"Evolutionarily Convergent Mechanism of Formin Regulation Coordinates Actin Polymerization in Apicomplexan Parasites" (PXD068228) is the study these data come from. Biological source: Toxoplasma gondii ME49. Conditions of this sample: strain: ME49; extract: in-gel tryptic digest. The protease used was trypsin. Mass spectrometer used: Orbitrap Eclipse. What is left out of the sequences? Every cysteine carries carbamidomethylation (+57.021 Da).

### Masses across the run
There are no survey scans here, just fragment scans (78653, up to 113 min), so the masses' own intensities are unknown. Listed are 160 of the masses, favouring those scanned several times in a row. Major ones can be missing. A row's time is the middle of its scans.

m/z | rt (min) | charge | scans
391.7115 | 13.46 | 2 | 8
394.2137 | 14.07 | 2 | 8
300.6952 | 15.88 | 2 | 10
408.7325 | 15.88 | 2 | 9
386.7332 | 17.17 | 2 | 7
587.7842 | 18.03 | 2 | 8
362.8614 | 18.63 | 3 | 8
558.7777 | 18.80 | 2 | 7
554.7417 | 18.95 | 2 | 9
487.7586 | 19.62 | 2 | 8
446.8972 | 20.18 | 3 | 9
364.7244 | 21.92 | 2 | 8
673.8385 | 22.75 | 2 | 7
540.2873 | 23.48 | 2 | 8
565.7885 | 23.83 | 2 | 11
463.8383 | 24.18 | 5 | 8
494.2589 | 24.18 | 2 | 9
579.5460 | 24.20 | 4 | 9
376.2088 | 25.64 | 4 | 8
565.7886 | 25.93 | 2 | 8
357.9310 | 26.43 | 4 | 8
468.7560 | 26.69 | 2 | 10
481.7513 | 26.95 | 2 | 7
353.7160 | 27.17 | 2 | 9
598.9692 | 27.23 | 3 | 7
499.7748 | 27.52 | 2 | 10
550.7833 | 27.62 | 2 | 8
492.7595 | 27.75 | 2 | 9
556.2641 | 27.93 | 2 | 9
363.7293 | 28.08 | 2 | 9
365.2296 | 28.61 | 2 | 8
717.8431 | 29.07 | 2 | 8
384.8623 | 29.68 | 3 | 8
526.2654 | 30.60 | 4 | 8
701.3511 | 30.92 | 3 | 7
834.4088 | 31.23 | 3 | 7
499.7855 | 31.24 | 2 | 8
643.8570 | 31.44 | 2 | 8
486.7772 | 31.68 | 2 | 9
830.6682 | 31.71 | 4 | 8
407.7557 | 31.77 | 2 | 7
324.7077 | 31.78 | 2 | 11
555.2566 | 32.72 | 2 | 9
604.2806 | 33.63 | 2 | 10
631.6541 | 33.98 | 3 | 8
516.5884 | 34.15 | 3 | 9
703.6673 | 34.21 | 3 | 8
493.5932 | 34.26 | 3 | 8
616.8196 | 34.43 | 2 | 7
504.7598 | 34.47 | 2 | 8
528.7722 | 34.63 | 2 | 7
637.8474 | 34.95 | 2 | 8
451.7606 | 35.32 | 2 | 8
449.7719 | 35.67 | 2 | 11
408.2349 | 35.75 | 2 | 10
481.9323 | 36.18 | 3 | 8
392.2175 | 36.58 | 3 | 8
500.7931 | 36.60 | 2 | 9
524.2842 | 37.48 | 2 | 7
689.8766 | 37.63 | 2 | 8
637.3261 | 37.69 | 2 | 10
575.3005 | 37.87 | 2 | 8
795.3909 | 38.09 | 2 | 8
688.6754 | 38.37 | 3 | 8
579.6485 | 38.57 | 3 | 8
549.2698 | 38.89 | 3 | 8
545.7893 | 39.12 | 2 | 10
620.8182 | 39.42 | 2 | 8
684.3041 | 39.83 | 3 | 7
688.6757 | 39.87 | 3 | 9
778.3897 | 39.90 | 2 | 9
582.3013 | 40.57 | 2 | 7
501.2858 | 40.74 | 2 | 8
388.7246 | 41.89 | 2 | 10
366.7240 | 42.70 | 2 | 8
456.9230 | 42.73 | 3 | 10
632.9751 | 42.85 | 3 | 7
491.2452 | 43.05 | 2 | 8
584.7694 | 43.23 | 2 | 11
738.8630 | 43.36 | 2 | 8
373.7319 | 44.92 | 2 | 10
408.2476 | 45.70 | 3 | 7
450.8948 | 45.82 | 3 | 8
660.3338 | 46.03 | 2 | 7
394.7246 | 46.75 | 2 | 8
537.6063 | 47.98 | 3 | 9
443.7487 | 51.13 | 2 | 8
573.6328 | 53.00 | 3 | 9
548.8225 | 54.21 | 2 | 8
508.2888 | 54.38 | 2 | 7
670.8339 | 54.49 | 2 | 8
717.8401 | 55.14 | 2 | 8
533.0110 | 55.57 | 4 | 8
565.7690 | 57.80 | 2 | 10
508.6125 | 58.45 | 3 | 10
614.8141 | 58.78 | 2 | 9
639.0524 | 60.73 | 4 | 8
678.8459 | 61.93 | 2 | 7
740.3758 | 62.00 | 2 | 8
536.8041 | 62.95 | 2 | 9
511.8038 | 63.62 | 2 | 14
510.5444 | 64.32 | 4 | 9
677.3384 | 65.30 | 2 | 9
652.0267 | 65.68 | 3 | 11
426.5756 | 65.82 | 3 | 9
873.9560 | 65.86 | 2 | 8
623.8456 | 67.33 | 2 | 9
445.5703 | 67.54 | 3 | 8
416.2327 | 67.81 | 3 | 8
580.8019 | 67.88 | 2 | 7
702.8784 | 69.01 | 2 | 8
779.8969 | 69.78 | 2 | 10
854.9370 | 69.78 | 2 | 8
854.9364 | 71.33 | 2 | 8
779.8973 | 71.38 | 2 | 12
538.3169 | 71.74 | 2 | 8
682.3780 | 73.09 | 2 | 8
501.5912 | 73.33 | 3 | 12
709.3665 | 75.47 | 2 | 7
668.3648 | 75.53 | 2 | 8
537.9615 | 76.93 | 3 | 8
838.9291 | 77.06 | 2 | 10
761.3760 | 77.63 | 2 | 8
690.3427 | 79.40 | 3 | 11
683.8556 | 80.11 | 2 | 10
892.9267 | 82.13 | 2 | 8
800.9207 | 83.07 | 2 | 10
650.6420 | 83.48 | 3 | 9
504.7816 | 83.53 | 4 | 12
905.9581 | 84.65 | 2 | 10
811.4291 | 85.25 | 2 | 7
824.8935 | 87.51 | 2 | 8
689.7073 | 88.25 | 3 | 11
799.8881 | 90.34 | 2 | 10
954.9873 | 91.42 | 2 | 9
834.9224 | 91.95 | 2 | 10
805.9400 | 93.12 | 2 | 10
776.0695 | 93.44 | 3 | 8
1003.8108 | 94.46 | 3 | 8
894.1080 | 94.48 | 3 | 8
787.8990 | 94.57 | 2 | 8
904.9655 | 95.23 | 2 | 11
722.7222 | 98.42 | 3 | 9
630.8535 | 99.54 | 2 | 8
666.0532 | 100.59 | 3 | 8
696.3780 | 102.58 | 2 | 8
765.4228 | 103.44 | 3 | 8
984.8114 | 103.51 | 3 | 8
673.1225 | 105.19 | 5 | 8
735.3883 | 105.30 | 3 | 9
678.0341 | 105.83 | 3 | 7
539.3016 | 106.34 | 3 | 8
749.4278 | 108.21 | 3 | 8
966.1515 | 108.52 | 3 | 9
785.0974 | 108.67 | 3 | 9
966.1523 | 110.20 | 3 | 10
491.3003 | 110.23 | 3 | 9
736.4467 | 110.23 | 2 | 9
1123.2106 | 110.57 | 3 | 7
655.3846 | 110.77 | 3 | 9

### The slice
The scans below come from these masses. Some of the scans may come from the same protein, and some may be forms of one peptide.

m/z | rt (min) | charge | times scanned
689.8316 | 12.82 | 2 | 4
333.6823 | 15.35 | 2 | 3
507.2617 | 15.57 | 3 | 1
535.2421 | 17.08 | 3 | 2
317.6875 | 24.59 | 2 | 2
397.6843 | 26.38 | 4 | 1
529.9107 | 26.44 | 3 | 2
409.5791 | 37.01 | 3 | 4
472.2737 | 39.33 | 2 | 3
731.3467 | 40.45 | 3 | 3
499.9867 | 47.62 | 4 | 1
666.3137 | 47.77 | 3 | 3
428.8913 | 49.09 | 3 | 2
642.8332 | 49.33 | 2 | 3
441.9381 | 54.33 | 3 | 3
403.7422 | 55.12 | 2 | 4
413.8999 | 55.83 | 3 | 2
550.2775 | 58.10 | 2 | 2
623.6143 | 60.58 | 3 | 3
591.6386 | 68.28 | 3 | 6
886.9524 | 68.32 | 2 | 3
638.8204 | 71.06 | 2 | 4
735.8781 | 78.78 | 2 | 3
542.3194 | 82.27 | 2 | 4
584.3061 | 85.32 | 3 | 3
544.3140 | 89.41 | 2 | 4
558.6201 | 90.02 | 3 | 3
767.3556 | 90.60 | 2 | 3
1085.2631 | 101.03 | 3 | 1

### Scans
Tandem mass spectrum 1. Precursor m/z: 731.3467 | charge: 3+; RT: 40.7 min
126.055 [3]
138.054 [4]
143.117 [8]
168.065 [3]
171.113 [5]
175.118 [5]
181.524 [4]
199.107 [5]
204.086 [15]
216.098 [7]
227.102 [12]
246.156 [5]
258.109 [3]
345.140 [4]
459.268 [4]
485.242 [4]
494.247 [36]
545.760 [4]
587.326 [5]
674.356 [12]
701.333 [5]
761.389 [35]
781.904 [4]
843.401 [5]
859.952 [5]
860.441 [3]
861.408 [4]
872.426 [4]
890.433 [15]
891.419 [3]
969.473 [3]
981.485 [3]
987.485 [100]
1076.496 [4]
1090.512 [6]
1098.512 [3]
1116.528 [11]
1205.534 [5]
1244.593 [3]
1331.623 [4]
Assignments: [(987.485, "y9"), (494.247, "y9++"), (761.389, "y7"), (890.433, "y8"), (674.356, "y6"), (227.102, "EP internal"), (1116.528, "y10"), (143.117, "a2"), (216.098, "SQ internal"), (246.156, "y2"), (175.118, "y1"), (1205.534, "b13"), (171.113, "b2"), (587.326, "y5"), (199.107, "EP-CO internal"), (843.401, "b10-H2O"), (459.268, "y4"), (485.242, "y9-H2O++"), (861.408, "b10"), (872.426, "y8-H2O"), (345.140, "SQE internal"), (1076.496, "b12"), (1331.623, "y12"), (1098.512, "y10-H2O"), (1244.593, "y11"), (969.473, "y9-H2O"), (258.109, "QE internal")]
ID: GLSGGPSYAASQEPESSQNVAR (0.99)

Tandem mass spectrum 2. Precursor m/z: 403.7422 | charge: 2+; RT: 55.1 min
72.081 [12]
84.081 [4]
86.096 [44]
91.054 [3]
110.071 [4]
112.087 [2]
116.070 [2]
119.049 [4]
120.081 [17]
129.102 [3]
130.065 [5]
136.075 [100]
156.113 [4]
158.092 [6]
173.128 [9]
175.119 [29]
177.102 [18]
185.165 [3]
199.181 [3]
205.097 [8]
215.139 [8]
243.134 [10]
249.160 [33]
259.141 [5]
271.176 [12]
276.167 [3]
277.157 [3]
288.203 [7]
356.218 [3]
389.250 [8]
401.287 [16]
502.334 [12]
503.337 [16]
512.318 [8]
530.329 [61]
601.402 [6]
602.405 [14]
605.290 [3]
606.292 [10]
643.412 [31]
Assignments: [(136.075, "immonium Y"), (530.329, "y5"), (86.096, "immonium L/I"), (249.160, "a2"), (643.412, "y6"), (259.141, "b2-H2O"), (84.081, "immonium K-NH3"), (277.157, "b2"), (129.102, "y1-H2O")]
ID: YLAQIAK (0.65)

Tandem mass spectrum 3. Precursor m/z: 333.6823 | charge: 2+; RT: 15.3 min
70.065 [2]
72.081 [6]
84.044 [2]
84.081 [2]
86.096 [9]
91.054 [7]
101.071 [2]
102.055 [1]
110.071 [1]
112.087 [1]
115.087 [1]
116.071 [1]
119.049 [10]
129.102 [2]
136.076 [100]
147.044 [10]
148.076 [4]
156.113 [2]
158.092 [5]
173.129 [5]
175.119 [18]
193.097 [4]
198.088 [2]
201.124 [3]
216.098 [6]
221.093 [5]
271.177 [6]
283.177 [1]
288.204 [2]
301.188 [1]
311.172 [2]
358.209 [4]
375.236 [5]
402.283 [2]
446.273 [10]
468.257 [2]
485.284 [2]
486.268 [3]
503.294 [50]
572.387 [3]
Assignments: none made
ID: no peptide assigned

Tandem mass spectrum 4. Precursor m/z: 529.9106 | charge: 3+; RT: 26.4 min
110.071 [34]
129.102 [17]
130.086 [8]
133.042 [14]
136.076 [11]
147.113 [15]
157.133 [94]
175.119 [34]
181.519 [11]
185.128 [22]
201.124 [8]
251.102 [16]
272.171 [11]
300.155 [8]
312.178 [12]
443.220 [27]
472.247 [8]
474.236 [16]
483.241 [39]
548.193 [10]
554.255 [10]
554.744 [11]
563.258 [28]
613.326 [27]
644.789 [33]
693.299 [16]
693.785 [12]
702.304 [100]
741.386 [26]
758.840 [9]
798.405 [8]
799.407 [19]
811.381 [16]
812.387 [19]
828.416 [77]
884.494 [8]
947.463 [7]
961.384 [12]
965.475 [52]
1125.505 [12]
Assignments: [(702.304, "y11++"), (157.133, "a2"), (828.416, "y7"), (965.475, "y8"), (483.241, "y8++"), (110.071, "immonium H"), (175.119, "y1"), (644.789, "y10++"), (563.258, "y9++"), (443.220, "y3"), (613.326, "y5"), (741.386, "y6"), (185.128, "b2"), (474.236, "y8-H2O++"), (811.381, "y7-NH3"), (693.299, "y11-H2O++"), (133.042, "immonium C(cam)"), (693.785, "y11-NH3++"), (1125.505, "y9"), (312.178, "y2"), (136.076, "immonium Y"), (554.744, "y9-NH3++"), (554.255, "y9-H2O++"), (548.193, "YCHS internal"), (758.840, "y12++"), (300.155, "b3"), (947.463, "y8-H2O")]
ID: ALDYCHSQGIMHR (0.99)

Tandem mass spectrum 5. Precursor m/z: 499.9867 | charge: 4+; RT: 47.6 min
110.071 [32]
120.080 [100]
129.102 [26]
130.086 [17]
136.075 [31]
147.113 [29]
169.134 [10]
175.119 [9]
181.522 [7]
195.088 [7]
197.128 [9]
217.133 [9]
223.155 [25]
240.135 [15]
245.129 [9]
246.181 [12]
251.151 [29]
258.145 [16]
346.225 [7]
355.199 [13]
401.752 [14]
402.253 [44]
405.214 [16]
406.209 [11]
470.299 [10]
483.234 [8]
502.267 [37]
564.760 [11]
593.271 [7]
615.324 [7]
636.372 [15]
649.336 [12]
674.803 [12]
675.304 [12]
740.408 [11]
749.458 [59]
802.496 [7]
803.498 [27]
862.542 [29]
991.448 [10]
Assignments: [(120.080, "immonium F"), (502.267, "b4"), (110.071, "immonium H"), (136.075, "immonium Y"), (147.113, "y1"), (129.102, "y1-H2O"), (130.086, "y1-NH3"), (258.145, "b2"), (240.135, "b2-H2O"), (355.199, "b3"), (649.336, "b5"), (675.304, "y11++ iso1"), (246.181, "y2"), (674.803, "y11++"), (564.760, "y9++"), (470.299, "y4-NH3"), (991.448, "y8"), (217.133, "PF-CO internal"), (245.129, "PF internal"), (593.271, "y10++"), (195.088, "GH internal")]
ID: KEPFFYGHDNCDQLVK (0.99)
Further peaks fit a co-eluting peptide: HLIFTAGLK (2+), giving b2 251.151, y6 636.372, b7 740.408, y7 749.458, y8 862.542

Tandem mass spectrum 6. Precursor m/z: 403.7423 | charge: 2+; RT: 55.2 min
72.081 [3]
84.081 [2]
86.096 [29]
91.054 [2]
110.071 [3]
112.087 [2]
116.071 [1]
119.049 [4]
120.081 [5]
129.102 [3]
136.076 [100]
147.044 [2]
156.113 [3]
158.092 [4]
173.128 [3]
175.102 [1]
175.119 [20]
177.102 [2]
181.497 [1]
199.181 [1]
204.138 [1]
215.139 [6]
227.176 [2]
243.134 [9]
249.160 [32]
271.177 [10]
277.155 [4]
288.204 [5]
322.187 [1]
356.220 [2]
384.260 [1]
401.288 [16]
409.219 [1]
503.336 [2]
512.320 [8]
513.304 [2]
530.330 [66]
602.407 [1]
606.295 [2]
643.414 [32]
Assignments: [(136.076, "immonium Y"), (530.330, "y5"), (249.160, "a2"), (643.414, "y6"), (86.096, "immonium L/I"), (277.155, "b2"), (129.102, "y1-H2O"), (84.081, "immonium K-NH3"), (513.304, "y5-NH3")]
ID: YLAQIAK (0.75)

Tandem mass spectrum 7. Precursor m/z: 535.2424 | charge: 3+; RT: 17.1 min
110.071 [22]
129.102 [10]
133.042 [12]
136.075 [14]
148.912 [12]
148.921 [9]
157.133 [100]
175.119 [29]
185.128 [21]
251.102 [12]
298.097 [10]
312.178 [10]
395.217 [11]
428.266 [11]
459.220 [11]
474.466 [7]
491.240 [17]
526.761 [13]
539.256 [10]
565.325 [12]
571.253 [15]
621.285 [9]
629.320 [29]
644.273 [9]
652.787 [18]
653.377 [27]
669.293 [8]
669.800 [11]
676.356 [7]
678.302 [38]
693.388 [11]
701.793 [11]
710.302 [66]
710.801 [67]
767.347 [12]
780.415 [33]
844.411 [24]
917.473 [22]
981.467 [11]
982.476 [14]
Relative to scan 4, this peptide measures about 16.00 Da heavier. Shared peaks include scan 4's b2, y1 and y2. Shifted by that mass, divided by the ion's charge: that scan's y3 to 459.220, y5 to 629.320, y7 to 844.411, y8 to 981.467, y8++ to 491.240.
Assignments: [(157.133, "a2"), (710.801, "y11++ iso1"), (710.302, "y11++"), (678.302, "y11-CH4SO++"), (780.415, "y7-CH4SO"), (175.119, "y1"), (629.320, "y5"), (844.411, "y7"), (917.473, "y8-CH4SO"), (110.071, "immonium H"), (185.128, "b2"), (652.787, "y10++"), (491.240, "y8++"), (571.253, "y9++"), (136.075, "immonium Y"), (565.325, "y5-CH4SO"), (133.042, "immonium C(cam)"), (701.793, "y11-NH3++"), (395.217, "y3-CH4SO"), (459.220, "y3"), (981.467, "y8"), (312.178, "y2"), (539.256, "y9-CH4SO++"), (298.097, "CH internal"), (644.273, "y10-NH3++")]
ID: ALDYCHSQGIM(ox)HR (0.99)

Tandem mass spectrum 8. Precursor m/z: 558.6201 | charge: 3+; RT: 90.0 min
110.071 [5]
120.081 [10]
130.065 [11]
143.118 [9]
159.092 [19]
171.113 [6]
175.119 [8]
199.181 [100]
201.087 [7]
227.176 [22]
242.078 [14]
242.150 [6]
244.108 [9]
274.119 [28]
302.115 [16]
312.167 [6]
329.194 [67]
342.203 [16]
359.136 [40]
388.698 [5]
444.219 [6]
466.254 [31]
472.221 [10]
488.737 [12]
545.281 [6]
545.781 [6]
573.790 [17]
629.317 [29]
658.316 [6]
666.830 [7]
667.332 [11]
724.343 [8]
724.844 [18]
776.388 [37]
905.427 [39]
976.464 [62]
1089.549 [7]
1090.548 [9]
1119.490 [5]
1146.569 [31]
Assignments: [(199.181, "a2"), (329.194, "y3"), (976.464, "y8"), (359.136, "DWG internal"), (905.427, "y7"), (776.388, "y6"), (1146.569, "y10"), (466.254, "y4"), (629.317, "y5"), (274.119, "DW-CO internal"), (227.176, "b2"), (159.092, "immonium W"), (573.790, "y10++"), (342.203, "b3"), (302.115, "DW internal"), (488.737, "y8++"), (667.332, "y11++ iso1"), (120.081, "immonium F"), (472.221, "IDWG internal"), (1090.548, "y9 iso1"), (244.108, "WG internal"), (143.118, "GL-CO internal"), (724.343, "y12++"), (175.119, "y1"), (1089.549, "y9"), (666.830, "y11++"), (201.087, "AE internal"), (171.113, "GL internal"), (545.781, "y9++ iso1"), (545.281, "y9++"), (242.150, "GLA internal"), (658.316, "y11-NH3++"), (312.167, "y3-NH3"), (388.698, "y6++"), (110.071, "immonium H")]
ID: LIDWGLAEFYHPGR (0.99)

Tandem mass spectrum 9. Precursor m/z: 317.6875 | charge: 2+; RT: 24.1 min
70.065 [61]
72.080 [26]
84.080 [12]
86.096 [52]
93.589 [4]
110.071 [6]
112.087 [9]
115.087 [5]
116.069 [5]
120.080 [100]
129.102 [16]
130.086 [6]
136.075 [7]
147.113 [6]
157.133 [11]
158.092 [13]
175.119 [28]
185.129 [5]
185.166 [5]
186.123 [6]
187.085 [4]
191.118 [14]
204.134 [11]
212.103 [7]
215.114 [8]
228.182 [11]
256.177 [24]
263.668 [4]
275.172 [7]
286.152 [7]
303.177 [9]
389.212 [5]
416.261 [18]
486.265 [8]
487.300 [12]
Assignments: none made
ID: not identified

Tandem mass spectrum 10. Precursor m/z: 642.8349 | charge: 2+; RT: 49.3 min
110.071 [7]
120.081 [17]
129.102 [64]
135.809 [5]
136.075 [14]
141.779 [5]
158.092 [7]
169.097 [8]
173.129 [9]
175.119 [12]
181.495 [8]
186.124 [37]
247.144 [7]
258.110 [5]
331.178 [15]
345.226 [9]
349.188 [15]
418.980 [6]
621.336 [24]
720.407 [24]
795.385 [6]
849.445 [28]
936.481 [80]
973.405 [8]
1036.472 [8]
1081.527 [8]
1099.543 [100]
Assignments: [(1099.543, "y9"), (936.481, "y8"), (186.124, "b2"), (849.445, "y7"), (621.336, "y5"), (720.407, "y6"), (120.081, "immonium F"), (331.178, "b3-H2O"), (349.188, "b3"), (136.075, "immonium Y"), (175.119, "y1"), (345.226, "y3"), (169.097, "b2-NH3"), (1081.527, "y9-H2O"), (158.092, "y1-NH3"), (247.144, "VF internal")]
ID: GKYSEVFEGLR (0.99)

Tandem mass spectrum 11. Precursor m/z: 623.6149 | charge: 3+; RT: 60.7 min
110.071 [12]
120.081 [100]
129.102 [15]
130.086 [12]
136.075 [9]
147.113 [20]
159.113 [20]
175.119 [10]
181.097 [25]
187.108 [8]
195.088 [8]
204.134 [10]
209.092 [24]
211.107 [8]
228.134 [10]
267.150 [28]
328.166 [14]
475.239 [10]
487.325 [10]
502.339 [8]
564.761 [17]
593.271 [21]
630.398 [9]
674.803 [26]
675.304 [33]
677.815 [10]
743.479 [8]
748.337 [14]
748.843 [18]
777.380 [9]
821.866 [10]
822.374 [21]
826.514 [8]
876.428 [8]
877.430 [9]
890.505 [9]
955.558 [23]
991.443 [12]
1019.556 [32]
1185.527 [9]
Relative to scan 5, the neutral mass is about 128.09 Da lighter. The peaks in common include that scan's y1, y8, y9++, y10++ and y11++.
Assignments: [(120.081, "immonium F"), (675.304, "y11++ iso1"), (674.803, "y11++"), (209.092, "b2-H2O"), (593.271, "y10++"), (147.113, "y1"), (748.843, "y12++ iso1"), (564.761, "y9++"), (129.102, "y1-H2O"), (748.337, "y12++"), (130.086, "y1-NH3"), (991.443, "y8"), (110.071, "immonium H"), (487.325, "y4"), (821.866, "y13++"), (136.075, "immonium Y"), (1185.527, "y10"), (195.088, "GH internal"), (876.428, "y7")]
ID: EPFFYGHDNCDQLVK (0.99)
Further peaks fit a co-eluting peptide: VQEM(ox)LQTLLR (2+), giving y1 175.119, b2 228.134, y4 502.339, y5 630.398, y6 743.479, y8 1019.556

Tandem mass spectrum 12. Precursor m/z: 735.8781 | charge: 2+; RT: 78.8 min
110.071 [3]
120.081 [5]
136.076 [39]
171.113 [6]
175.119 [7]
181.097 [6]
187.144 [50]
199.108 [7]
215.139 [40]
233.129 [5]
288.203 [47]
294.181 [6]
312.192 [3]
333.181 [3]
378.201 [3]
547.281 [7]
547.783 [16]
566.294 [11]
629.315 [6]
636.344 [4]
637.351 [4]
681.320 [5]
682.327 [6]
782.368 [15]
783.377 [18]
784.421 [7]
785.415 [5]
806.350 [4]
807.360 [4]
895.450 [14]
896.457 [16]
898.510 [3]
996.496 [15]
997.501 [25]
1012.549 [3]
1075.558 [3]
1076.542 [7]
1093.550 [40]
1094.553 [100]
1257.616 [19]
Assignments: [(187.144, "a2"), (288.203, "y2"), (1093.550, "y9"), (215.139, "b2"), (136.076, "immonium Y"), (996.496, "y8"), (782.368, "y6"), (895.450, "y7"), (566.294, "y4"), (199.108, "PT internal"), (547.281, "y9++"), (175.119, "y1"), (171.113, "PT-CO internal"), (181.097, "PT-H2O internal"), (294.181, "PTL-H2O internal"), (681.320, "y5"), (312.192, "PTL internal"), (378.201, "b3")]
ID: TLYPTLTDYDIR (0.99)

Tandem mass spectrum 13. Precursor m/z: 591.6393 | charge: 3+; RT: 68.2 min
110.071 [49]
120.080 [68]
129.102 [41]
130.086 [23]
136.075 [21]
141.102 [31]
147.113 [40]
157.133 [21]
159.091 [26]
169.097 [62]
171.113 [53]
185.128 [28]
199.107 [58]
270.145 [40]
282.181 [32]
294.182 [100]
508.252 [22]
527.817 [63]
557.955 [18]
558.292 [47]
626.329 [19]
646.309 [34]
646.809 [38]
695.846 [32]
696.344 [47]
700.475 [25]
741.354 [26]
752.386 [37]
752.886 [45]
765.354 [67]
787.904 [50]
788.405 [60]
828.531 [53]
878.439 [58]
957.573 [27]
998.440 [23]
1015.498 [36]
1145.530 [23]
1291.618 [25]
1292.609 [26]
Assignments: [(294.182, "y2"), (120.080, "immonium F"), (765.354, "y6"), (169.097, "PA internal"), (788.405, "y13++ iso1"), (878.439, "y7"), (199.107, "b2"), (171.113, "a2"), (787.904, "y13++"), (110.071, "immonium H"), (696.344, "y11++ iso1"), (752.886, "y12++ iso1"), (129.102, "y1-H2O"), (270.145, "b3"), (147.113, "y1"), (646.809, "y10++ iso1"), (752.386, "y12++"), (1015.498, "y8"), (646.309, "y10++"), (695.846, "y11++"), (282.181, "PAL internal"), (141.102, "PA-CO internal"), (185.128, "AL internal"), (1291.618, "y10"), (130.086, "y1-NH3"), (508.252, "y8++"), (157.133, "AL-CO internal"), (557.955, "y14+++")]
ID: TPALVFEHINNQDFK (0.99)

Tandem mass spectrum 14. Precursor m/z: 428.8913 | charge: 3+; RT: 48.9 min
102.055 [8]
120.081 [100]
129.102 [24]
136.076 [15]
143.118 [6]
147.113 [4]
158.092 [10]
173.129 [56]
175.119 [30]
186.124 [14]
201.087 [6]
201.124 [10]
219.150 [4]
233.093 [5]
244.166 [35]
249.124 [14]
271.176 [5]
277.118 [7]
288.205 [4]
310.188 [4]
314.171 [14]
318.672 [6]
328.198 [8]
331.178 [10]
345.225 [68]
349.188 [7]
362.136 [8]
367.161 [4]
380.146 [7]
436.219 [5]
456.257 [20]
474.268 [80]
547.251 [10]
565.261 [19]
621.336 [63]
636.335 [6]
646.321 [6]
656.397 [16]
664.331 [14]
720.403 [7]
Same neutral mass as scan 10, at another charge and at about the same time. Recurring here: that scan's b2, b3, y1, y3, y5 and y6.
Assignments: [(120.081, "immonium F"), (474.268, "y4"), (345.225, "y3"), (621.336, "y5"), (175.119, "y1"), (456.257, "y4-H2O"), (565.261, "b5"), (136.076, "immonium Y"), (664.331, "b6"), (249.124, "FE-CO internal"), (186.124, "b2"), (547.251, "b5-H2O"), (158.092, "y1-NH3"), (331.178, "b3-H2O"), (328.198, "y3-NH3"), (362.136, "YSE-H2O internal"), (102.055, "immonium E"), (380.146, "YSE internal"), (720.403, "y6"), (349.188, "b3"), (277.118, "FE internal"), (646.321, "b6-H2O"), (636.335, "a6"), (436.219, "b4"), (271.176, "y2-NH3"), (288.205, "y2")]
ID: GKYSEVFEGLR (0.99)

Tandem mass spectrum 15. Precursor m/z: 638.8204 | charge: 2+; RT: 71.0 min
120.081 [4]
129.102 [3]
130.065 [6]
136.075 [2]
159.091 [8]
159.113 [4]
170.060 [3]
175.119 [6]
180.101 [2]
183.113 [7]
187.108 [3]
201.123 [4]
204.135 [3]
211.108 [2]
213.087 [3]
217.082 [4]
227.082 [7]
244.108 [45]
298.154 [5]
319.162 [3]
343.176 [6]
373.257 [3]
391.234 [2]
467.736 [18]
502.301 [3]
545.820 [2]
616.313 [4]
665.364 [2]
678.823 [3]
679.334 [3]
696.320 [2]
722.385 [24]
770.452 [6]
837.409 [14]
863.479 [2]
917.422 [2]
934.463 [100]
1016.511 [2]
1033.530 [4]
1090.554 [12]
Assignments: [(934.463, "y8"), (244.108, "b2"), (722.385, "y6"), (467.736, "y8++"), (837.409, "y7"), (1090.554, "y10"), (159.091, "immonium W"), (343.176, "b3"), (175.119, "y1"), (1033.530, "y9"), (502.301, "y4"), (373.257, "y3"), (213.087, "PD internal"), (665.364, "y5"), (136.075, "immonium Y"), (1016.511, "y9-NH3")]
ID: WGVPDGYEVVR (0.99)

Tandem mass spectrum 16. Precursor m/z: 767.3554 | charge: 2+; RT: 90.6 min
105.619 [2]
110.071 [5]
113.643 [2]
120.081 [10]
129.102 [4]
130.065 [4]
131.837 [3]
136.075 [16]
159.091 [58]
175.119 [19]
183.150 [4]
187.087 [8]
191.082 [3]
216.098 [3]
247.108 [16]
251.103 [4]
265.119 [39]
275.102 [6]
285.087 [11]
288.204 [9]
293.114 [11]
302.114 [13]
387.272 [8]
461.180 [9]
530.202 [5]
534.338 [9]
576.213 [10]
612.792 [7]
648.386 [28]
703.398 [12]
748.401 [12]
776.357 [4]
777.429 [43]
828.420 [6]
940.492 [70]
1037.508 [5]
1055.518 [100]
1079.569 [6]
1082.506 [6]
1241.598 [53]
Assignments: [(1055.518, "y8"), (940.492, "y7"), (159.091, "immonium W"), (1241.598, "y9"), (777.429, "y6"), (265.119, "a2"), (648.386, "y5"), (175.119, "y1"), (136.075, "immonium Y"), (302.114, "WD internal"), (293.114, "b2"), (576.213, "b4-H2O"), (120.081, "immonium F"), (288.204, "y2"), (534.338, "y4"), (461.180, "b3-H2O"), (387.272, "y3"), (612.792, "y9-NH3++"), (275.102, "b2-H2O"), (1037.508, "y8-H2O")]
ID: EYWDYENFVIR (0.99)

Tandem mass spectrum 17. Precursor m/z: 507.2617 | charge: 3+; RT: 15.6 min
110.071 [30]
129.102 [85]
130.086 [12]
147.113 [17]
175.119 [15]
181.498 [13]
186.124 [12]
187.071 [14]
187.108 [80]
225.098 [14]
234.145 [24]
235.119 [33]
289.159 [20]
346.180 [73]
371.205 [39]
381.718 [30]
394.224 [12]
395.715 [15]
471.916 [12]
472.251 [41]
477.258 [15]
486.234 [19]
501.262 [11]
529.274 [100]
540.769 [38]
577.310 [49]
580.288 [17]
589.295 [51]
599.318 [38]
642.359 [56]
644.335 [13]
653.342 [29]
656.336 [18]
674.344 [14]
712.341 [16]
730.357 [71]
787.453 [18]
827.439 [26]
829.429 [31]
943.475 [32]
Assignments: [(129.102, "y1-H2O"), (187.108, "a2"), (346.180, "b6++"), (730.357, "y6"), (589.295, "y10++"), (577.310, "b5"), (371.205, "y3"), (540.769, "y9++"), (599.318, "y5"), (235.119, "PH internal"), (943.475, "y8"), (829.429, "y7"), (110.071, "immonium H"), (653.342, "y11++"), (234.145, "y2"), (289.159, "b5++"), (486.234, "y4"), (580.288, "y10-H2O++"), (147.113, "y1"), (712.341, "y6-H2O"), (477.258, "KPHN internal"), (395.715, "b7++"), (225.098, "HS internal"), (644.335, "y11-H2O++"), (130.086, "y1-NH3"), (501.262, "parent-H2O+++")]
ID: DVKPHNVMIDHSK (0.99)

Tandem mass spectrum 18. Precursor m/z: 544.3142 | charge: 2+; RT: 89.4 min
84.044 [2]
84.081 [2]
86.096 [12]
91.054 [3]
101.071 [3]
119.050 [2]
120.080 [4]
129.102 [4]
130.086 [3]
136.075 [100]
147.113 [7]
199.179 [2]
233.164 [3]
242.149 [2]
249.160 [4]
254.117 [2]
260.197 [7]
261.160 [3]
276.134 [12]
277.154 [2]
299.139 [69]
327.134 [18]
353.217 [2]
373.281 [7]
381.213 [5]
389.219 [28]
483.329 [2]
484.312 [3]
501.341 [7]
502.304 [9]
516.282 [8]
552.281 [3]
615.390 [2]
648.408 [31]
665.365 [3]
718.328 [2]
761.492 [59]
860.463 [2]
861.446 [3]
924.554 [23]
Assignments: [(136.075, "immonium Y"), (299.139, "a2"), (761.492, "y6"), (648.408, "y5"), (389.219, "IFQ internal"), (924.554, "y7"), (327.134, "b2"), (86.096, "immonium L/I"), (276.134, "FQ internal"), (502.304, "IFQI internal"), (147.113, "y1"), (373.281, "y3"), (501.341, "y4"), (260.197, "y2"), (120.080, "immonium F"), (249.160, "YI-CO internal"), (129.102, "y1-H2O"), (552.281, "YIFQ internal"), (484.312, "y4-NH3"), (101.071, "immonium Q"), (261.160, "IF internal"), (130.086, "y1-NH3"), (233.164, "IF-CO internal"), (84.081, "immonium K-NH3"), (242.149, "QI internal"), (277.154, "YI internal"), (84.044, "immonium Q-NH3"), (483.329, "y4-H2O")]
ID: YYIFQILK (0.99)

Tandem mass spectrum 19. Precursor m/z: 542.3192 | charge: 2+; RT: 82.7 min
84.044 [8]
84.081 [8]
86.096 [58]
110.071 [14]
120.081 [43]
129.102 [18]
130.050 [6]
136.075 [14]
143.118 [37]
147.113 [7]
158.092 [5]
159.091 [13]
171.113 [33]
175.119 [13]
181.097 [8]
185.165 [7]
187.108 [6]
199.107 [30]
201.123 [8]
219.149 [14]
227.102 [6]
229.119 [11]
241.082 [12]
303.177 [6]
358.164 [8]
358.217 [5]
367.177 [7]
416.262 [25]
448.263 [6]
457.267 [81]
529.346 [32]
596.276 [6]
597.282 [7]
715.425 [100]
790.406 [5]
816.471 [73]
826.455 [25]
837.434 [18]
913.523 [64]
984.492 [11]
Assignments: [(715.425, "y5"), (457.267, "y7++"), (816.471, "y6"), (913.523, "y7"), (86.096, "immonium L/I"), (143.118, "a2"), (171.113, "b2"), (529.346, "y4"), (199.107, "PT internal"), (416.262, "y3"), (175.119, "y1"), (159.091, "immonium W"), (181.097, "PT-H2O internal"), (84.044, "immonium Q-NH3"), (448.263, "y7-H2O++"), (303.177, "y2"), (358.217, "y5++"), (158.092, "y1-NH3")]
ID: GLPTWLLQR (0.99)

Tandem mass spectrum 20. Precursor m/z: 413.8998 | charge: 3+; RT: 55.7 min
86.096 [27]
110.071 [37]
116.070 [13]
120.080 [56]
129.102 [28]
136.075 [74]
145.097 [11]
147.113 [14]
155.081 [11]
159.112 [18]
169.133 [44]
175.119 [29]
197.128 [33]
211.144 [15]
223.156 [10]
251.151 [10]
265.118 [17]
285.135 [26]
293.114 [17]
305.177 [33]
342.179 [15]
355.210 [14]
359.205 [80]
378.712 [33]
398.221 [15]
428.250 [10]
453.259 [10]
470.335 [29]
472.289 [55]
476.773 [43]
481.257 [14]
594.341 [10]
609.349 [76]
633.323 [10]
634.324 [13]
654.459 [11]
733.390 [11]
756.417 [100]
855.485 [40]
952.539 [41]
Assignments: [(756.417, "y6"), (359.205, "y3"), (609.349, "y5"), (120.080, "immonium F"), (472.289, "y4"), (169.133, "PV-CO internal"), (476.773, "y8++"), (952.539, "y8"), (855.485, "y7"), (110.071, "immonium H"), (378.712, "y6++"), (197.128, "PV internal"), (305.177, "y5++"), (175.119, "y1"), (86.096, "immonium L/I"), (285.135, "FH internal"), (159.112, "a2"), (342.179, "y3-NH3"), (211.144, "LP internal"), (398.221, "FHL internal"), (481.257, "PVFH internal"), (251.151, "HL internal"), (594.341, "PVFHL internal"), (223.156, "HL-CO internal"), (428.250, "y7++")]
ID: VSTPVFHLPSR (0.99)

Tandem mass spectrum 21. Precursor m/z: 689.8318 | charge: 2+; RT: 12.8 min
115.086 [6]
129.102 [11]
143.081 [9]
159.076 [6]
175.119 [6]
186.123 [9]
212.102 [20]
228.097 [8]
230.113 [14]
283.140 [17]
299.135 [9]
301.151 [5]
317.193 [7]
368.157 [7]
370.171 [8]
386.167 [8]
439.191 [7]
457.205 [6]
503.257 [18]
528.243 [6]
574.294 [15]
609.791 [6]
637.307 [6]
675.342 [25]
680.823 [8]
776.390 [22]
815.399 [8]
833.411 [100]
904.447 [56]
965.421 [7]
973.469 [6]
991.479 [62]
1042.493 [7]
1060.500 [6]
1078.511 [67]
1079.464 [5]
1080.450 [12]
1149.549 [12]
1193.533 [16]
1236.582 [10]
Assignments: [(833.411, "y9"), (1078.511, "y12"), (991.479, "y11"), (904.447, "y10"), (675.342, "y7"), (776.390, "y8"), (212.102, "b3-H2O"), (503.257, "y5"), (283.140, "b4-H2O"), (574.294, "y6"), (230.113, "b3"), (1149.549, "y13"), (1236.582, "y14"), (143.081, "b2"), (815.399, "y9-H2O"), (370.171, "b5-H2O"), (680.823, "parent-H2O++"), (317.193, "y3"), (159.076, "AS internal"), (1060.500, "y12-H2O"), (973.469, "y11-H2O"), (457.205, "b6-H2O"), (609.791, "y14-H2O++"), (115.086, "a2"), (175.119, "y1"), (528.243, "b7-H2O"), (301.151, "b4")]
ID: AASASSAGTTAGEAAR (0.99)

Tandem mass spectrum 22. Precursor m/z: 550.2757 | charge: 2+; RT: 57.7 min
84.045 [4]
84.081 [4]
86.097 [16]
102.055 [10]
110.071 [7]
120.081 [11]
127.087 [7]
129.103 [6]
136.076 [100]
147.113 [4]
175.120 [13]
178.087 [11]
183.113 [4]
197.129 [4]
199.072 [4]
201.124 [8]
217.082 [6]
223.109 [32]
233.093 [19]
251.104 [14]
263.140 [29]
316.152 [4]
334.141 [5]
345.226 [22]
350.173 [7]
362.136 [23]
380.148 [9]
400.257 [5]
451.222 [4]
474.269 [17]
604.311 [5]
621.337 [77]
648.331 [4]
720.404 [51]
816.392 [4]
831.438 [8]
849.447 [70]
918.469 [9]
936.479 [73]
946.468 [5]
Relative to scan 14, this peptide measures about 185.12 Da lighter. The peaks in common include that scan's y1, y3, y4, y5 and y6. Shifted by that mass: scan 14's b4 to 251.104 (b2 here), b5 to 380.148 (b3 here).
Assignments: [(136.076, "immonium Y"), (621.337, "y5"), (936.479, "y8"), (849.447, "y7"), (720.404, "y6"), (223.109, "a2"), (362.136, "b3-H2O"), (345.226, "y3"), (233.093, "b2-H2O"), (474.269, "y4"), (86.097, "immonium L/I"), (251.104, "b2"), (175.120, "y1"), (120.081, "immonium F"), (102.055, "immonium E"), (918.469, "y8-H2O"), (380.148, "b3"), (831.438, "y7-H2O"), (217.082, "SE internal"), (334.141, "FEG internal"), (604.311, "y5-NH3"), (316.152, "SEV internal"), (199.072, "SE-H2O internal"), (84.045, "immonium E-H2O")]
ID: YSEVFEGLR (0.99)

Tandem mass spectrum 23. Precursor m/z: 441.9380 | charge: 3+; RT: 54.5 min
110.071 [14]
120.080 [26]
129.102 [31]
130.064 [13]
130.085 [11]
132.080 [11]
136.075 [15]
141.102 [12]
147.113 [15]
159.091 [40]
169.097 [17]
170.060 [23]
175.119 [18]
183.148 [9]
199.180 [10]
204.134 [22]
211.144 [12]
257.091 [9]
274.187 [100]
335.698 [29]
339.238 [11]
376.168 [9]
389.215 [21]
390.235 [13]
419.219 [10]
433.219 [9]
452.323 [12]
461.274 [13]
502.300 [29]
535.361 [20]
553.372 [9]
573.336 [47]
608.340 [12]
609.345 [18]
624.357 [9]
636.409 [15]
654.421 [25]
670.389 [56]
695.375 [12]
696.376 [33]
Assignments: [(274.187, "y2"), (670.389, "y6"), (573.336, "y5"), (335.698, "y6++"), (502.300, "y4"), (654.421, "b6"), (389.215, "y3"), (535.361, "b5-H2O"), (175.119, "y1"), (169.097, "PA internal"), (636.409, "b6-H2O"), (211.144, "PI internal"), (141.102, "PA-CO internal"), (452.323, "b4"), (339.238, "b3"), (553.372, "b5"), (183.148, "PI-CO internal")]
ID: KPILTTPAIDVR (0.99)
Further peaks fit a co-eluting peptide: WSFASVGK (2+), giving y1 147.113, y2 204.134, y4 390.235, y5 461.274, y6 608.340, y7 695.375

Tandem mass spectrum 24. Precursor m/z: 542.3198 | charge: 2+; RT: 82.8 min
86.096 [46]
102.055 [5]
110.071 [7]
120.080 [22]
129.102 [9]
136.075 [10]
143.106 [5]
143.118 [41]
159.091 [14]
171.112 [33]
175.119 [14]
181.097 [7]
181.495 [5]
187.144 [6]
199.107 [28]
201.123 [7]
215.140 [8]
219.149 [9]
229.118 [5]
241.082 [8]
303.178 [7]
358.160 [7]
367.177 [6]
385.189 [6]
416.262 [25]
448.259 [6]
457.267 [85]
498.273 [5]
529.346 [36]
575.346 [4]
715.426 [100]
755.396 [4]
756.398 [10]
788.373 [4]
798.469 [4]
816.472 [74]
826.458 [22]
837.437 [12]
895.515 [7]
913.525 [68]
The same precursor as scan 19 and at about the same time. Shared peaks include that scan's y1, y2, y3, y4, y5, y6, y7 and y7++.
Assignments: [(715.426, "y5"), (457.267, "y7++"), (816.472, "y6"), (913.525, "y7"), (86.096, "immonium L/I"), (143.118, "a2"), (529.346, "y4"), (171.112, "b2"), (199.107, "PT internal"), (416.262, "y3"), (175.119, "y1"), (159.091, "immonium W"), (303.178, "y2"), (181.097, "PT-H2O internal"), (895.515, "y7-H2O"), (367.177, "PTW-H2O internal"), (385.189, "PTW internal"), (448.259, "y7-H2O++"), (498.273, "LPTW internal"), (798.469, "y6-H2O")]
ID: GLPTWLLQR (0.99)

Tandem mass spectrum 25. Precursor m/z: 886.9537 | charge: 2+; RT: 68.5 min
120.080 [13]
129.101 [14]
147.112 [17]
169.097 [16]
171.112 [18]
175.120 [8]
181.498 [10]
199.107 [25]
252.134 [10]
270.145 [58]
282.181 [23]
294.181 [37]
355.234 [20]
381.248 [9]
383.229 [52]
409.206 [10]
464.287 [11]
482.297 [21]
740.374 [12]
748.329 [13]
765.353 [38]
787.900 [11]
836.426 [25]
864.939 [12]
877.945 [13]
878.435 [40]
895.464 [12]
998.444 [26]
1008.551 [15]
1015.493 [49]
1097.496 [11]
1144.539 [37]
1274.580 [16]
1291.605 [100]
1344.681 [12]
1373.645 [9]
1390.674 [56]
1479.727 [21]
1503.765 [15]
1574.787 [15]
Same neutral mass as scan 13, at another charge and at about the same time. Recurring here: that scan's b3, y1, y2, y6, y7, y8, y10 and y13++.
Assignments: [(1291.605, "y10"), (270.145, "b3"), (1390.674, "y11"), (383.229, "b4"), (1015.493, "y8"), (878.435, "y7"), (765.353, "y6"), (294.181, "y2"), (1144.539, "y9"), (836.426, "y14++"), (199.107, "b2"), (282.181, "PAL internal"), (482.297, "b5"), (1479.727, "b13"), (355.234, "a4"), (171.112, "a2"), (147.112, "y1"), (169.097, "PA internal"), (1274.580, "y10-NH3"), (1503.765, "y12"), (1574.787, "y13"), (1008.551, "b9"), (129.101, "y1-H2O"), (120.080, "immonium F"), (877.945, "parent-H2O++"), (748.329, "y6-NH3"), (895.464, "b8"), (787.900, "y13++"), (464.287, "b5-H2O"), (409.206, "y3"), (252.134, "b3-H2O"), (1373.645, "y11-NH3"), (381.248, "PALV internal")]
ID: TPALVFEHINNQDFK (0.99)

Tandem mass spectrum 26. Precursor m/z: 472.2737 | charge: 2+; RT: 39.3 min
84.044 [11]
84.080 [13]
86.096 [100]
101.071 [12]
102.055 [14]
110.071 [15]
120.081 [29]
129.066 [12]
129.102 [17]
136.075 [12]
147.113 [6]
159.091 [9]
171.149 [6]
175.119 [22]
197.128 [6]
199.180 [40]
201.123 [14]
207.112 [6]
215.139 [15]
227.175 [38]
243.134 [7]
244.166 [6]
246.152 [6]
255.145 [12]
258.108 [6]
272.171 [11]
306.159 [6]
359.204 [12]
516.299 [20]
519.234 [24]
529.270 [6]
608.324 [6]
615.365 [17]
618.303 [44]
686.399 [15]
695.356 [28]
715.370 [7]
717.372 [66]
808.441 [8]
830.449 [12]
Assignments: [(86.096, "immonium L/I"), (717.372, "y6"), (618.303, "y5"), (199.180, "a2"), (227.175, "b2"), (519.234, "y4"), (175.119, "y1"), (830.449, "y7"), (359.204, "y3")]
ID: LLVVCPSR (0.95)

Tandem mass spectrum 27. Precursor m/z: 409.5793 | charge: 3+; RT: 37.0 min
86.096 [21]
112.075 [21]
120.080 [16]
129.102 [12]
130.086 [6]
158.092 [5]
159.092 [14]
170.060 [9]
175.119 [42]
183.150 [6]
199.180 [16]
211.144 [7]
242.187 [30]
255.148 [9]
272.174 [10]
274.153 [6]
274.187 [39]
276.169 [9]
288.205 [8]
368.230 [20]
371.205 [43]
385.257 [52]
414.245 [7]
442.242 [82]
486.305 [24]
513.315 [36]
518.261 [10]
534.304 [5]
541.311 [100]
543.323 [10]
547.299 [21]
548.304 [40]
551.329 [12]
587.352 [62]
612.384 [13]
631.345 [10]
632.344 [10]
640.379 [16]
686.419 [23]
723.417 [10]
Assignments: [(541.311, "b5"), (442.242, "b4"), (587.352, "y5"), (385.257, "y3"), (371.205, "b3"), (175.119, "y1"), (513.315, "a5"), (486.305, "y4"), (686.419, "y6"), (86.096, "immonium L/I"), (368.230, "y3-NH3"), (640.379, "b6"), (120.080, "b2-NH3++"), (612.384, "a6"), (723.417, "b7-H2O"), (288.205, "y2"), (211.144, "PL internal"), (414.245, "a4"), (183.150, "PL-CO internal"), (158.092, "y1-NH3")]
ID: RVDAVVTTPLR (0.99)

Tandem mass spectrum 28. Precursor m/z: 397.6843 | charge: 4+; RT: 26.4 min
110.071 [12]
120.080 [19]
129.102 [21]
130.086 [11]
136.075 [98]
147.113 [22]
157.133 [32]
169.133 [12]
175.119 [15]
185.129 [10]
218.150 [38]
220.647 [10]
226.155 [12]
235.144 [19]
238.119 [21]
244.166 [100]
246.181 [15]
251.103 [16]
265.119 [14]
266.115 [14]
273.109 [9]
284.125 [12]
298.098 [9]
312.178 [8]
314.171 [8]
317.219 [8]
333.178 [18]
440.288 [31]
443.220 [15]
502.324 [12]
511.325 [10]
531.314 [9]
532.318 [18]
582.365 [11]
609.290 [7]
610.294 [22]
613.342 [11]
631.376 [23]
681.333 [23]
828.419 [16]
The same neutral mass as scan 4, in a different charge state and at about the same time. Recurring here: scan 4's b2, y1, y2, y3 and y7.
Assignments: [(136.075, "immonium Y"), (157.133, "a2"), (828.419, "y7"), (443.220, "y3"), (175.119, "y1"), (110.071, "immonium H"), (185.129, "b2"), (312.178, "y2")]
ID: ALDYCHSQGIMHR (0.90)

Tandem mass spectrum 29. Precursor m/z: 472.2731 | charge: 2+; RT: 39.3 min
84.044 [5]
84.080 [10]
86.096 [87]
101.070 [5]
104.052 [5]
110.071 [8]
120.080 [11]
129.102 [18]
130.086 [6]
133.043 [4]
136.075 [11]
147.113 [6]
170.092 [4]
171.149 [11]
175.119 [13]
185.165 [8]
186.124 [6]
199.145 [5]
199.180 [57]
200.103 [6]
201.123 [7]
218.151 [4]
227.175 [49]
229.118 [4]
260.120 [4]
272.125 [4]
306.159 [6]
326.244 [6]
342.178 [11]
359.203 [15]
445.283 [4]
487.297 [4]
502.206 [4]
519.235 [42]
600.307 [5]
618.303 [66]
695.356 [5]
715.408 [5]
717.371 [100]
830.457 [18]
Same precursor as scan 26 and at about the same time. The peaks in common include that scan's b2, y1, y3, y4, y5, y6 and y7.
Assignments: [(717.371, "y6"), (86.096, "immonium L/I"), (618.303, "y5"), (199.180, "a2"), (227.175, "b2"), (519.235, "y4"), (830.457, "y7"), (359.203, "y3"), (175.119, "y1"), (171.149, "VV-CO internal"), (342.178, "y3-NH3"), (326.244, "b3"), (199.145, "VV internal"), (133.043, "immonium C(cam)"), (502.206, "y4-NH3"), (260.120, "y4++")]
ID: LLVVCPSR (0.99)

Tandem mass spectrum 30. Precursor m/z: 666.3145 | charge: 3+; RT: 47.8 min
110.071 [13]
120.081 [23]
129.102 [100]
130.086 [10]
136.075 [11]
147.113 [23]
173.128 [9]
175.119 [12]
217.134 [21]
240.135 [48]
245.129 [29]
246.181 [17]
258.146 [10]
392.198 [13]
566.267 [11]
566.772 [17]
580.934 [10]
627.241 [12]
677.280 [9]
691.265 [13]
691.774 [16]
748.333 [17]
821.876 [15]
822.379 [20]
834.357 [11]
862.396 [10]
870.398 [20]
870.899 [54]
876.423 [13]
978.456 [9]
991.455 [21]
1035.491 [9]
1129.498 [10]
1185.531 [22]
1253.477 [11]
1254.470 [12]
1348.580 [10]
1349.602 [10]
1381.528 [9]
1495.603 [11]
The same neutral mass as scan 5, at another charge and at about the same time. Recurring here: scan 5's b2, y1, y2 and y8.
Assignments: [(129.102, "y1-H2O"), (240.135, "b2-H2O"), (147.113, "y1"), (120.081, "immonium F"), (1185.531, "y10"), (991.455, "y8"), (822.379, "y13++ iso1"), (870.398, "y14++"), (246.181, "y2"), (748.333, "y12++"), (821.876, "y13++"), (876.423, "y7"), (110.071, "immonium H"), (392.198, "PFF internal"), (136.075, "immonium Y"), (130.086, "y1-NH3"), (1348.580, "y11"), (258.146, "b2")]
ID: KEPFFYGHDNCDQLVK (0.99)

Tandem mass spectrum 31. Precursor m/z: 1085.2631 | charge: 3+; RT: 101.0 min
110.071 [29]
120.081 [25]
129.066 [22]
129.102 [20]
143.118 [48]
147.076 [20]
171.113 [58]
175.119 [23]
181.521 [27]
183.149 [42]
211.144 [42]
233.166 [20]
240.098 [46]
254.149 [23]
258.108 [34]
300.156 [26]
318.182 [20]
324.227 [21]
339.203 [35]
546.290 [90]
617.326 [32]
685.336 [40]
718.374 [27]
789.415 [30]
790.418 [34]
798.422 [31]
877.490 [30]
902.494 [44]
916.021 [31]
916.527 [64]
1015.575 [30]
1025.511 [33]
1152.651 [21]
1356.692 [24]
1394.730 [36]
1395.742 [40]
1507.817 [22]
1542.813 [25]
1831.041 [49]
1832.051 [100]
Assignments: [(1832.051, "y19 iso1"), (546.290, "y6"), (916.527, "y19++ iso1"), (171.113, "b2"), (1831.041, "y19"), (143.118, "a2"), (240.098, "EQ-H2O internal"), (902.494, "y10"), (211.144, "PI internal"), (183.149, "PI-CO internal"), (685.336, "PIQM(ox)QA internal"), (1395.742, "y15 iso1"), (1394.730, "y15"), (339.203, "PIQ internal"), (258.108, "EQ internal"), (617.326, "y7"), (916.021, "y19++"), (789.415, "y9"), (1015.575, "y11"), (110.071, "immonium H"), (718.374, "y8"), (300.156, "b3"), (1507.817, "y16"), (1152.651, "y12"), (324.227, "IPL internal"), (129.102, "y1-H2O")]
ID: GIEQPTPIQM(ox)QAIPLLLGGQHLLATAPTGSGK (0.90)

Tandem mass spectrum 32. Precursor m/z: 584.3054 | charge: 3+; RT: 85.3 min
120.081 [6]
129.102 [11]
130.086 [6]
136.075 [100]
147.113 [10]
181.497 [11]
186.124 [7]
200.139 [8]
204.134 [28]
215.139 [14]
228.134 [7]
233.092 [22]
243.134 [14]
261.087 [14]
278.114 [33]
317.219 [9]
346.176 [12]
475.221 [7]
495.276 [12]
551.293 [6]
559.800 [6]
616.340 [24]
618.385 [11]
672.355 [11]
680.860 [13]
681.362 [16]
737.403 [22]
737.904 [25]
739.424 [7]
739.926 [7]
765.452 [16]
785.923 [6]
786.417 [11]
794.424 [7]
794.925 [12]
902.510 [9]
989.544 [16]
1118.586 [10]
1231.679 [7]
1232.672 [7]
Assignments: [(136.075, "immonium Y"), (278.114, "b2"), (204.134, "y2"), (737.904, "y13++ iso1"), (616.340, "y11++"), (737.403, "y13++"), (765.452, "y7"), (989.544, "y9"), (681.362, "y12++ iso1"), (243.134, "LE internal"), (215.139, "LE-CO internal"), (261.087, "b2-NH3"), (680.860, "y12++"), (794.925, "y14++ iso1"), (495.276, "y9++"), (129.102, "y1-H2O"), (618.385, "y6"), (147.113, "y1"), (1118.586, "y10"), (317.219, "y3"), (902.510, "y8"), (200.139, "NL-CO internal"), (228.134, "NL internal"), (794.424, "y14++"), (186.124, "y2-H2O"), (1232.672, "y11 iso1"), (1231.679, "y11"), (559.800, "y10++"), (130.086, "y1-NH3"), (120.081, "immonium F")]
ID: YNLELESHFTSLLGK (0.99)

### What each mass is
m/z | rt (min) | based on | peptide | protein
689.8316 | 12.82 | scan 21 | AASASSAGTTAGEAAR | non-specific serine/threonine protein kinase (S8GMD6)
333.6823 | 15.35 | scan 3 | no label | -
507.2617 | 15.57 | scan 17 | DVKPHNVMIDHSK | non-specific serine/threonine protein kinase (S8GMD6)
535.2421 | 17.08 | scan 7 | ALDYCHSQGIM(ox)HR | non-specific serine/threonine protein kinase (S8GMD6)
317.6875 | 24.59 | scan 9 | no label | -
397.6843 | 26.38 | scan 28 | ALDYCHSQGIMHR | non-specific serine/threonine protein kinase (S8GMD6)
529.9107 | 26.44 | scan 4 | ALDYCHSQGIMHR | non-specific serine/threonine protein kinase (S8GMD6)
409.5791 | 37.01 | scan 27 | RVDAVVTTPLR | RNA helicase (S8FAP9)
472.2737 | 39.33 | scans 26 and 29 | LLVVCPSR | RNA helicase (S8FAP9)
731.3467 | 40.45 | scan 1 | GLSGGPSYAASQEPESSQNVAR | non-specific serine/threonine protein kinase (S8GMD6)
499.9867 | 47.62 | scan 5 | KEPFFYGHDNCDQLVK | non-specific serine/threonine protein kinase (S8GMD6)
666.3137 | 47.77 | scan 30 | KEPFFYGHDNCDQLVK | non-specific serine/threonine protein kinase (S8GMD6)
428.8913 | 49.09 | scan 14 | GKYSEVFEGLR | non-specific serine/threonine protein kinase (S8GMD6)
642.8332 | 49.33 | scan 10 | GKYSEVFEGLR | non-specific serine/threonine protein kinase (S8GMD6)
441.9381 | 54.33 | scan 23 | KPILTTPAIDVR | RNA helicase (S8FAP9)
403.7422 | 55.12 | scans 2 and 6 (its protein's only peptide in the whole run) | YLAQIAK (uncertain) | SWI2/SNF2-containing protein (S8G1H7), if the peptide is right (rests on one peptide)
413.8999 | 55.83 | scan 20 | VSTPVFHLPSR | RNA helicase (S8FAP9)
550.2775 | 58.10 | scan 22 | YSEVFEGLR | non-specific serine/threonine protein kinase (S8GMD6)
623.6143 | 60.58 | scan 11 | EPFFYGHDNCDQLVK | non-specific serine/threonine protein kinase (S8GMD6)
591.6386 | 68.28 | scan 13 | TPALVFEHINNQDFK | non-specific serine/threonine protein kinase (S8GMD6)
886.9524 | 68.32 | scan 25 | TPALVFEHINNQDFK | non-specific serine/threonine protein kinase (S8GMD6)
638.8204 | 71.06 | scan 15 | WGVPDGYEVVR | non-specific serine/threonine protein kinase (S8GMD6)
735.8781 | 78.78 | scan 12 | TLYPTLTDYDIR | non-specific serine/threonine protein kinase (S8GMD6)
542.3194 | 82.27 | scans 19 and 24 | GLPTWLLQR | RNA helicase (S8FAP9)
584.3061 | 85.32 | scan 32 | YNLELESHFTSLLGK | non-specific serine/threonine protein kinase (S8GMD6)
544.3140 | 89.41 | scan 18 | YYIFQILK | non-specific serine/threonine protein kinase (S8GMD6)
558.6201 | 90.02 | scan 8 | LIDWGLAEFYHPGR | non-specific serine/threonine protein kinase (S8GMD6)
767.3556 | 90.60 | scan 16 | EYWDYENFVIR | non-specific serine/threonine protein kinase (S8GMD6)
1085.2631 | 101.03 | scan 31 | GIEQPTPIQM(ox)QAIPLLLGGQHLLATAPTGSGK | RNA helicase (S8FAP9)

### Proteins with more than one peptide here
- Scans 1, 4, 5, 7, 8, 10, 11, 12, 13, 14, 15, 16, 17, 18, 21, 22, 25, 28, 30 and 32: 15 peptides of non-specific serine/threonine protein kinase (TGME49_263070, S8GMD6). These scans cover residues 115-136, 148-169, 174-184, 236-251, 302-362, 367-380, 423-438 and 455-469 of its 539 residues.
- Scans 19, 20, 23, 24, 26, 27, 29 and 31: 6 peptides of RNA helicase (TGME49_253090, S8FAP9). These scans cover residues 504-514, 682-690, 695-726, 748-755, 795-805 and 1071-1082 of its 1109 residues.